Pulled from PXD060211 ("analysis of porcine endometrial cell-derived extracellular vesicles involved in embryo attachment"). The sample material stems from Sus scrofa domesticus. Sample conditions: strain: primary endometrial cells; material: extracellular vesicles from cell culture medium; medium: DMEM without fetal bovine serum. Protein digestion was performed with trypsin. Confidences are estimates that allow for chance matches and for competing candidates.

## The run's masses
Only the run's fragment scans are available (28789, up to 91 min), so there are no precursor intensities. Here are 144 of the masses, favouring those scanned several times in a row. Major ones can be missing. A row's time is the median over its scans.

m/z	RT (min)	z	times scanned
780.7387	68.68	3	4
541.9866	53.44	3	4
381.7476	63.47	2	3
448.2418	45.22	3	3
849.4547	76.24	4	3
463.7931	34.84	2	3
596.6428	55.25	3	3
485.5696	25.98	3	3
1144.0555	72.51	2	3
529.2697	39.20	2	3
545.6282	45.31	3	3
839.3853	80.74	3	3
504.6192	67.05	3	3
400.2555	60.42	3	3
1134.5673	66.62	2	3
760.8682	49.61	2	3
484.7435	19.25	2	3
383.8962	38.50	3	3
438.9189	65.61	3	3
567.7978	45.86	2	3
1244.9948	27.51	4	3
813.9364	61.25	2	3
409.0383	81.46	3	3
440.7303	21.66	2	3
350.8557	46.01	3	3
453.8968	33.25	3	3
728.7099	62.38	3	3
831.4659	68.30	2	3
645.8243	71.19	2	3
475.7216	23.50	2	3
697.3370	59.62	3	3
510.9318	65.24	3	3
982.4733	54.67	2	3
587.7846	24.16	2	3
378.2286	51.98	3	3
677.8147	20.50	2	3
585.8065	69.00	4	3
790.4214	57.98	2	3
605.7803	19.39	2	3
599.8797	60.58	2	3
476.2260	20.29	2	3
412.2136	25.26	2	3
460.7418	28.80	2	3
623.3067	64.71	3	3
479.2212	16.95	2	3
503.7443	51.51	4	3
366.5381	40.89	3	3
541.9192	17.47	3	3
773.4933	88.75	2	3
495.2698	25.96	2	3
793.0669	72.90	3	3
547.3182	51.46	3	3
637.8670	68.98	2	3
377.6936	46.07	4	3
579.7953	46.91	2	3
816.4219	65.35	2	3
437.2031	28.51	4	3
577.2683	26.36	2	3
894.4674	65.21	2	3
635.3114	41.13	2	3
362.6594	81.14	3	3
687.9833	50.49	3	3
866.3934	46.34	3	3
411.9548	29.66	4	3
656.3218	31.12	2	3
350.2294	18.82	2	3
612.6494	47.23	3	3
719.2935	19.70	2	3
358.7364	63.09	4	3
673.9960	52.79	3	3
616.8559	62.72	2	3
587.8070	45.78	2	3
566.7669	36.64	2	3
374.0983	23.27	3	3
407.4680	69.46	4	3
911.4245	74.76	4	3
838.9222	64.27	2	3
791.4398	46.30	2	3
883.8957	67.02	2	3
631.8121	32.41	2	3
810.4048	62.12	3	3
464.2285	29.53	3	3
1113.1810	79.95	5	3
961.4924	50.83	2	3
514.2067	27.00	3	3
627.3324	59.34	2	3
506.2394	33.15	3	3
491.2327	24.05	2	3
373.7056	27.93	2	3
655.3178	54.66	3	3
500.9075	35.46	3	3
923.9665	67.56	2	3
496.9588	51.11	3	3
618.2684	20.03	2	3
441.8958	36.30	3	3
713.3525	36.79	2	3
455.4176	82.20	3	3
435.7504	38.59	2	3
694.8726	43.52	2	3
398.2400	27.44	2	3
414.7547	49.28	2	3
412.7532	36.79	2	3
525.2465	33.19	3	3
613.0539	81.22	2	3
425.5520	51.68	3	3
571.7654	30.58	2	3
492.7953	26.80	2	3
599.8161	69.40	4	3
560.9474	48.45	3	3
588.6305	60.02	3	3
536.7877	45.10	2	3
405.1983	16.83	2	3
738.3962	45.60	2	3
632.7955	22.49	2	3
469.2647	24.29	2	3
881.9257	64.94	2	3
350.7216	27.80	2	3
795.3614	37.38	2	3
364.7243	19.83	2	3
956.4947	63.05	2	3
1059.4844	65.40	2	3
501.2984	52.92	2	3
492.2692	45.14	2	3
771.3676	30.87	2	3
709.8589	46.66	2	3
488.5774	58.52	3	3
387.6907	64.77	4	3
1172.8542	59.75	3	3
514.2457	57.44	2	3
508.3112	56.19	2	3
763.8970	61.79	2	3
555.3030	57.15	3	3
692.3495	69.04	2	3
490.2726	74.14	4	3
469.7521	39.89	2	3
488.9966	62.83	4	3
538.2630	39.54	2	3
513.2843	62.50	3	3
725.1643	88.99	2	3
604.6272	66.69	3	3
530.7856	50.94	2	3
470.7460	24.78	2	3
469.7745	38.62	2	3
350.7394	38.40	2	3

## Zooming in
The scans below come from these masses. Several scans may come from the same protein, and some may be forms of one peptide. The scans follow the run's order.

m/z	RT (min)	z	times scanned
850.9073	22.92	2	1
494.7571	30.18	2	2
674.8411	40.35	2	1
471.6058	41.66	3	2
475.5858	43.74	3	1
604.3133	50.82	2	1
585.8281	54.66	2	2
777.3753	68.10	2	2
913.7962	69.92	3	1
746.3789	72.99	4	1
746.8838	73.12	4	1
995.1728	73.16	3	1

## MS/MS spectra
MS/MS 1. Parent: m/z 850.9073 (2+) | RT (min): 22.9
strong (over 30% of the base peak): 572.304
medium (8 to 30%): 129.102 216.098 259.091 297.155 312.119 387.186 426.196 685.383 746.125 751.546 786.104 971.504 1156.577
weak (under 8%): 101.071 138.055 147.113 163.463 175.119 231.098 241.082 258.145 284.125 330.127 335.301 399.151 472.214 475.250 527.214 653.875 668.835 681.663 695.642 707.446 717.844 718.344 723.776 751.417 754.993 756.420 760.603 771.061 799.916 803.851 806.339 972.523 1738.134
ID: EEASQGQSQALPAQEK - 99%
Fragment ions: 101.07 -> imm(Q); 129.10 -> y1-H2O; 147.11 -> y1; 216.10 -> internal SQ; 231.10 -> a2; 241.08 -> b2-H2O; 258.15 -> y2-H2O; 259.09 -> b2; 297.16 -> internal PAQ; 312.12 -> b3-H2O; 330.13 -> b3; 387.19 -> y3-NH3; 399.15 -> b4-H2O; 426.20 -> internal PAQE; 475.25 -> y4; 527.21 -> b5-H2O; 572.30 -> y5; 685.38 -> y6; 756.42 -> y7; 971.50 -> y9; 1156.58 -> y11

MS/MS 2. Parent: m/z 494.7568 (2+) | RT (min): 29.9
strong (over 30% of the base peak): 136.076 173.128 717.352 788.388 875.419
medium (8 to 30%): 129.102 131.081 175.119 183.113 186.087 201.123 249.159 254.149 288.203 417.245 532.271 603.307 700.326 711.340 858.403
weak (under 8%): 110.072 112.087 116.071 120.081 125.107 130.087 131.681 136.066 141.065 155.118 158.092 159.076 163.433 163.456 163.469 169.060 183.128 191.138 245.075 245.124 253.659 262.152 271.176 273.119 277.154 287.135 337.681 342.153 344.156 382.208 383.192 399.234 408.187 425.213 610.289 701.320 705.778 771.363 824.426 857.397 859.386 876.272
ID: ISANADELR - 99%
Fragment ions: 112.09 -> imm(R-NH3); 131.08 -> internal SA-CO; 141.07 -> internal SA-H2O; 158.09 -> y1-NH3; 159.08 -> internal SA; 173.13 -> a2; 175.12 -> y1; 183.11 -> b2-H2O; 186.09 -> internal AN; 201.12 -> b2; 245.08 -> internal DE; 254.15 -> b3-H2O; 271.18 -> y2-NH3; 273.12 -> internal SAN; 288.20 -> y2; 344.16 -> internal SANA; 399.23 -> y3-H2O; 417.25 -> y3; 532.27 -> y4; 603.31 -> y5; 700.33 -> y6-NH3; 717.35 -> y6; 771.36 -> y7-NH3; 788.39 -> y7; 875.42 -> y8

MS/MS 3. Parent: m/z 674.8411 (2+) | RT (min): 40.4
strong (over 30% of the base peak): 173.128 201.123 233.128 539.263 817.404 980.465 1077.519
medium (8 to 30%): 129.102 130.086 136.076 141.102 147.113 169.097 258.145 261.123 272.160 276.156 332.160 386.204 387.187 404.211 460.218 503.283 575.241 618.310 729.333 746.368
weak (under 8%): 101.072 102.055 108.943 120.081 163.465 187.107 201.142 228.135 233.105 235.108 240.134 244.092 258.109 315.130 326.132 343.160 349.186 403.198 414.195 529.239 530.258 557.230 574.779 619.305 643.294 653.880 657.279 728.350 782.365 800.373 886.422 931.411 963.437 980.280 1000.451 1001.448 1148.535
ID: SLAPYAQDVQEK - 99%
Fragment ions: 101.07 -> imm(Q); 102.06 -> imm(E); 129.10 -> y1-H2O; 130.09 -> y1-NH3; 136.08 -> imm(Y); 141.10 -> internal AP-CO; 147.11 -> y1; 169.10 -> internal AP; 173.13 -> a2; 201.12 -> b2; 228.14 -> internal VQ; 233.13 -> internal PY-CO; 235.11 -> internal YA; 244.09 -> internal QD; 258.11 -> internal QE; 258.15 -> y2-H2O; 261.12 -> internal PY; 272.16 -> b3; 276.16 -> y2; 315.13 -> internal AQD; 332.16 -> internal APY; 343.16 -> internal QDV; 386.20 -> y3-H2O; 387.19 -> y3-NH3; 403.20 -> internal APYA; 404.21 -> y3; 414.20 -> internal AQDV; 460.22 -> internal PYAQ; 503.28 -> y4; 530.26 -> y9-H2O++; 539.26 -> y9++; 574.78 -> y10++; 618.31 -> y5; 728.35 -> y6-H2O; 729.33 -> y6-NH3; 746.37 -> y6; 800.37 -> y7-NH3; 817.40 -> y7; 963.44 -> y8-NH3; 980.47 -> y8; 1077.52 -> y9

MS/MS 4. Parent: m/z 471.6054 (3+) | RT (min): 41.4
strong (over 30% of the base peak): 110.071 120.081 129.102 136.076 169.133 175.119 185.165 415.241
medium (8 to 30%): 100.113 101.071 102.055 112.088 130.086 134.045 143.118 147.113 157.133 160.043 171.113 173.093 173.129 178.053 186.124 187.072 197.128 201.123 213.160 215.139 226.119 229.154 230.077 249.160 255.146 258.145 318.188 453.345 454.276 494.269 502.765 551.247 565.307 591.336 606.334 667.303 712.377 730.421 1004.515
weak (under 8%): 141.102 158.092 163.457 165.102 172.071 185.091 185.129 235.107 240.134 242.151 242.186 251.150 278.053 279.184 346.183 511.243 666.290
ID: LVPVAENVHGHLK - 90%
Fragment ions: 102.06 -> imm(E); 110.07 -> imm(H); 129.10 -> y1-H2O; 130.09 -> y1-NH3; 147.11 -> y1; 185.17 -> a2; 213.16 -> b2; 242.19 -> y2-H2O; 454.28 -> y4; 502.77 -> y9++; 591.34 -> y5; 1004.52 -> y9

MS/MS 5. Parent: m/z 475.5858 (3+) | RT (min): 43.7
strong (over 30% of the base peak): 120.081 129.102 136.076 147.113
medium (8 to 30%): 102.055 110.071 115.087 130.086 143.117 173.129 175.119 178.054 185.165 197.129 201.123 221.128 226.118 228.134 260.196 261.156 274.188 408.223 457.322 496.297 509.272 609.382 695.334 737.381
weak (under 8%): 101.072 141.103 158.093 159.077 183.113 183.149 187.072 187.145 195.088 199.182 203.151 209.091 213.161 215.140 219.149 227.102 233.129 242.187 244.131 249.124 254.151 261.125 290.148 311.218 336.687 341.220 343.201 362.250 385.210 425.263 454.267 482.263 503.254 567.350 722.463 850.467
ID: LKVEPYGETFNK - 99%
Fragment ions: 102.06 -> imm(E); 120.08 -> imm(F); 129.10 -> y1-H2O; 130.09 -> y1-NH3; 136.08 -> imm(Y); 147.11 -> y1; 242.19 -> b2; 244.13 -> y2-NH3; 261.16 -> y2; 408.22 -> y3; 454.27 -> internal KVEP; 509.27 -> y4; 567.35 -> b5; 695.33 -> y6

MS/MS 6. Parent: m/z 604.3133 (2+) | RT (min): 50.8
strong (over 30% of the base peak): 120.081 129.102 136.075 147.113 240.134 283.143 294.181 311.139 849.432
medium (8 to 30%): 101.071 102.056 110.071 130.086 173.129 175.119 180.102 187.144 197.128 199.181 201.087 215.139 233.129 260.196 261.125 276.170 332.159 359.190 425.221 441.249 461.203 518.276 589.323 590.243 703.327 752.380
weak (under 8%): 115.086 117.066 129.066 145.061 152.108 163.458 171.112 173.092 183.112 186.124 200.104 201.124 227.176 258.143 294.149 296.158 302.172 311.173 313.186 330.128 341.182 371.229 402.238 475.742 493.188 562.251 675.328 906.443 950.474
ID: GSLTPYAEELK - 99%
Fragment ions: 102.06 -> imm(E); 117.07 -> a2; 129.10 -> y1-H2O; 130.09 -> y1-NH3; 136.08 -> imm(Y); 145.06 -> b2; 147.11 -> y1; 240.13 -> b3-H2O; 258.14 -> b3; 260.20 -> y2; 302.17 -> internal SLT; 330.13 -> internal AEE; 332.16 -> internal PYA; 341.18 -> b4-H2O; 359.19 -> b4; 371.23 -> y3-H2O; 425.22 -> y7++; 461.20 -> internal PYAE; 475.74 -> y8++; 493.19 -> internal YAEE; 518.28 -> y4; 589.32 -> y5; 590.24 -> internal PYAEE; 703.33 -> internal PYAEEL; 752.38 -> y6; 849.43 -> y7; 950.47 -> y8

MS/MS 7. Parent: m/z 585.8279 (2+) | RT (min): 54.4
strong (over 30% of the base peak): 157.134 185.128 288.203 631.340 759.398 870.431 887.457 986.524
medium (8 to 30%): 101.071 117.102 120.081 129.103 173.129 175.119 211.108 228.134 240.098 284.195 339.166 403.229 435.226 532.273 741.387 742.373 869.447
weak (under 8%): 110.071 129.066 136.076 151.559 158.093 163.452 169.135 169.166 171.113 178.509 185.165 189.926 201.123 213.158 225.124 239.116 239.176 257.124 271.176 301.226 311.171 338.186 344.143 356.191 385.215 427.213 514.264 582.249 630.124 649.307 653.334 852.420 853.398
ID: ALVQQVEDLR - 99%
Fragment ions: 101.07 -> imm(Q); 157.13 -> a2; 158.09 -> y1-NH3; 175.12 -> y1; 185.13 -> b2; 185.17 -> internal LV-CO; 213.16 -> internal LV; 228.13 -> internal VQ; 257.12 -> internal QQ; 271.18 -> y2-NH3; 284.20 -> b3; 288.20 -> y2; 344.14 -> internal VED; 356.19 -> internal VQQ; 385.22 -> y3-H2O; 403.23 -> y3; 435.23 -> y7-H2O++; 514.26 -> y4-H2O; 532.27 -> y4; 631.34 -> y5; 741.39 -> y6-H2O; 742.37 -> y6-NH3; 759.40 -> y6; 869.45 -> y7-H2O; 870.43 -> y7-NH3; 887.46 -> y7; 986.52 -> y8

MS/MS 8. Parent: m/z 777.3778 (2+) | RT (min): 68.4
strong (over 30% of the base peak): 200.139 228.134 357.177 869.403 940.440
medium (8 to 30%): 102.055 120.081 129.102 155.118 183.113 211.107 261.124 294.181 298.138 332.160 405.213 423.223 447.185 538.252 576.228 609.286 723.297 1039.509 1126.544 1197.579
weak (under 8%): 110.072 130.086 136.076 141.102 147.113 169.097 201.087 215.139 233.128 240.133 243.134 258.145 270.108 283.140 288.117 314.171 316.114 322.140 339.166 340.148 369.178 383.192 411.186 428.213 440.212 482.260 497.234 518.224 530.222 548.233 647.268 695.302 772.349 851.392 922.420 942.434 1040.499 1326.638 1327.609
ID: NLEASVAPYADEFK - 99%
Fragment ions: 102.06 -> imm(E); 120.08 -> imm(F); 129.10 -> y1-H2O; 130.09 -> y1-NH3; 136.08 -> imm(Y); 141.10 -> internal AP-CO; 147.11 -> y1; 169.10 -> internal AP; 200.14 -> a2; 201.09 -> internal EA; 211.11 -> b2-NH3; 215.14 -> internal LE-CO; 228.13 -> b2; 233.13 -> internal PY-CO; 240.13 -> internal ASV-H2O; 243.13 -> internal LE; 258.15 -> internal ASV; 261.12 -> internal PY; 270.11 -> internal EAS-H2O; 288.12 -> internal EAS; 294.18 -> y2; 314.17 -> internal LEA; 316.11 -> internal ADE; 332.16 -> internal APY; 339.17 -> b3-H2O; 340.15 -> b3-NH3; 357.18 -> b3; 405.21 -> y3-H2O; 411.19 -> b4-NH3; 423.22 -> y3; 428.21 -> b4; 447.19 -> internal PYAD; 497.23 -> b5-H2O; 538.25 -> y4; 576.23 -> internal PYADE; 609.29 -> y5; 723.30 -> internal PYADEF; 772.35 -> y6; 851.39 -> y7-H2O; 869.40 -> y7; 940.44 -> y8; 1039.51 -> y9; 1126.54 -> y10; 1197.58 -> y11

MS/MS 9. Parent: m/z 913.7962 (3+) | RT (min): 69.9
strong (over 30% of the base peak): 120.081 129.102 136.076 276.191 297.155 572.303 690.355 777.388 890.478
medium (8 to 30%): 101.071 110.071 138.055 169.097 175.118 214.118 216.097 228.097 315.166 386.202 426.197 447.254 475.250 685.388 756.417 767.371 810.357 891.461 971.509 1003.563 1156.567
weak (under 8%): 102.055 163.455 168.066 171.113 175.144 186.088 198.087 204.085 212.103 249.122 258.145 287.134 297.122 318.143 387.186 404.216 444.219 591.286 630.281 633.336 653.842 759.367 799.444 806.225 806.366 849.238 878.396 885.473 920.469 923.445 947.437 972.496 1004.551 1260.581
ID: VNTFFSTLKEEASQGQSQALPAQEK as its M+1 isotope - 85%; another sequence or form - 15%
Fragment ions: 101.07 -> imm(Q); 102.06 -> imm(E); 120.08 -> imm(F); 129.10 -> y1-H2O; 169.10 -> internal PA; 186.09 -> internal QG; 198.09 -> internal NT-H2O; 214.12 -> b2; 216.10 -> internal NT; 249.12 -> internal TF; 258.15 -> y2-H2O; 287.13 -> internal ASQ; 297.16 -> b3-H2O; 315.17 -> b3; 386.20 -> y3-H2O; 387.19 -> y3-NH3; 404.22 -> y3; 426.20 -> internal PAQE; 444.22 -> b4-H2O; 475.25 -> y4; 572.30 -> y5; 591.29 -> b5-H2O; 685.39 -> y6; 756.42 -> y7; 777.39 -> y15-H2O++; 971.51 -> y9

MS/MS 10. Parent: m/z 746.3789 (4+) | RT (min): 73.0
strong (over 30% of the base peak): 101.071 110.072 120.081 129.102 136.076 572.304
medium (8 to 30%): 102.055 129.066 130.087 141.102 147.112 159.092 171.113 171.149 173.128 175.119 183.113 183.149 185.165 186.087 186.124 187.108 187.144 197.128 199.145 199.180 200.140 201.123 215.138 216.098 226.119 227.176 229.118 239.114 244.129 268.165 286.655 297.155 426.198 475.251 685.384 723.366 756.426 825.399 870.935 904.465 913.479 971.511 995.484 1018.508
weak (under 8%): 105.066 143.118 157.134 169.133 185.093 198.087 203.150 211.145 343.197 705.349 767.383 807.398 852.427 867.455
ID: DKVNTFFSTLKEEASQGQSQALPAQEK as its M+1 isotope - 85%; another sequence or form - 15%
Fragment ions: 101.07 -> imm(Q); 102.06 -> imm(E); 120.08 -> imm(F); 129.10 -> y1-H2O; 130.09 -> y1-NH3; 147.11 -> y1; 226.12 -> b2-H2O; 244.13 -> b2; 286.66 -> y5++; 297.16 -> internal PAQ; 343.20 -> b3; 426.20 -> internal PAQE; 475.25 -> y4; 572.30 -> y5; 685.38 -> y6; 705.35 -> b6; 756.43 -> y7; 852.43 -> b7; 867.46 -> y8-NH3; 971.51 -> y9

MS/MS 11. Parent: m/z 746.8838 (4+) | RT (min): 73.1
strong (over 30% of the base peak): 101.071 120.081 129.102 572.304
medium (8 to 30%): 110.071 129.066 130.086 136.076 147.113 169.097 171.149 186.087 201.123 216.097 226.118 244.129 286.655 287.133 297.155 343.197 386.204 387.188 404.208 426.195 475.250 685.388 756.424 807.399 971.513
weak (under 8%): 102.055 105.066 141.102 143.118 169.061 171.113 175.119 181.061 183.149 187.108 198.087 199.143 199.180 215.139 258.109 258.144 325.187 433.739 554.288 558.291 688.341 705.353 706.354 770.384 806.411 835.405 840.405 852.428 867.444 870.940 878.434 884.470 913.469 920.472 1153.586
ID: DKVNTFFSTLKEEASQGQSQALPAQEK as its M+3 isotope - 95%
Fragment ions: 101.07 -> imm(Q); 102.06 -> imm(E); 120.08 -> imm(F); 129.10 -> y1-H2O; 130.09 -> y1-NH3; 141.10 -> internal PA-CO; 147.11 -> y1; 169.10 -> internal PA; 186.09 -> internal QG; 198.09 -> internal NT-H2O; 215.14 -> internal TL; 216.10 -> internal NT; 226.12 -> b2-H2O; 244.13 -> b2; 258.11 -> internal QE; 258.14 -> y2-H2O; 286.66 -> y5++; 287.13 -> internal ASQ; 297.16 -> internal PAQ; 325.19 -> b3-H2O; 343.20 -> b3; 386.20 -> y3-H2O; 387.19 -> y3-NH3; 426.20 -> internal PAQE; 433.74 -> y8-H2O++; 475.25 -> y4; 554.29 -> y5-H2O; 558.29 -> b5; 572.30 -> y5; 685.39 -> y6; 705.35 -> b6; 706.35 -> b6 iso1; 756.42 -> y7; 770.38 -> b13++; 835.41 -> b7-NH3; 852.43 -> b7; 971.51 -> y9; 1153.59 -> b10

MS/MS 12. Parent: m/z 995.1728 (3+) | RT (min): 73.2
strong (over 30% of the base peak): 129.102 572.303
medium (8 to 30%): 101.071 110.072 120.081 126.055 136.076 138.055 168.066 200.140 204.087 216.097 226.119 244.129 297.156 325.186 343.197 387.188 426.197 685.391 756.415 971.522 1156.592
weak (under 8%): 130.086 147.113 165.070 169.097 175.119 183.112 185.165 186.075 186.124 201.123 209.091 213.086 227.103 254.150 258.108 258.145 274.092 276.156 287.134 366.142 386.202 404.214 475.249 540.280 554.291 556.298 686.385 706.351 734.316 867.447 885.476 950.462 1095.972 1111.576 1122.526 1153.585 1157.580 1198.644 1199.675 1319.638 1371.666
ID: DKVNTFFSTLKEEASQGQSQALPAQEK as its M+2 isotope - 98%
Fragment ions: 101.07 -> imm(Q); 120.08 -> imm(F); 129.10 -> y1-H2O; 130.09 -> y1-NH3; 147.11 -> y1; 169.10 -> internal PA; 216.10 -> internal NT; 226.12 -> b2-H2O; 227.10 -> b2-NH3; 244.13 -> b2; 258.11 -> internal QE; 258.15 -> y2-H2O; 276.16 -> y2; 287.13 -> internal ASQ; 297.16 -> internal PAQ; 325.19 -> b3-H2O; 343.20 -> b3; 386.20 -> y3-H2O; 387.19 -> y3-NH3; 404.21 -> y3; 426.20 -> internal PAQE; 475.25 -> y4; 540.28 -> b5-H2O; 554.29 -> y5-H2O; 572.30 -> y5; 685.39 -> y6; 756.42 -> y7; 867.45 -> y8-NH3; 971.52 -> y9; 1153.59 -> b10; 1156.59 -> y11; 1371.67 -> y13

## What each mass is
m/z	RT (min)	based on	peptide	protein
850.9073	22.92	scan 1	EEASQGQSQALPAQEK	APOA4
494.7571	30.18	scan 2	ISANADELR	APOA4
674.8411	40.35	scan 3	SLAPYAQDVQEK	APOA4
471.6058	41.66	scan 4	LVPVAENVHGHLK	APOA4
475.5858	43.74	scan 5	LKVEPYGETFNK	APOA4
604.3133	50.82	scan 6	GSLTPYAEELK	APOA4
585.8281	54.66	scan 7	ALVQQVEDLR	APOA4
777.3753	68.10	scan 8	NLEASVAPYADEFK	APOA4
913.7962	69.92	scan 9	VNTFFSTLKEEASQGQSQALPAQEK as its M+1 isotope	APOA4
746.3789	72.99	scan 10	DKVNTFFSTLKEEASQGQSQALPAQEK as its M+1 isotope	APOA4
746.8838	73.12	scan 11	DKVNTFFSTLKEEASQGQSQALPAQEK as its M+3 isotope	APOA4
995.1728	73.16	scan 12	DKVNTFFSTLKEEASQGQSQALPAQEK as its M+2 isotope	APOA4

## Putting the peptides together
- Scans 1, 2, 3, 4, 5, 6, 7, 8, 9, 10, 11 and 12: 10 peptides of Apolipoprotein A-IV (APOA4, O46409). These scans cover residues 174-187, 199-209, 222-233, 256-264, 267-279, 305-326 and 349-375 of its 382 residues.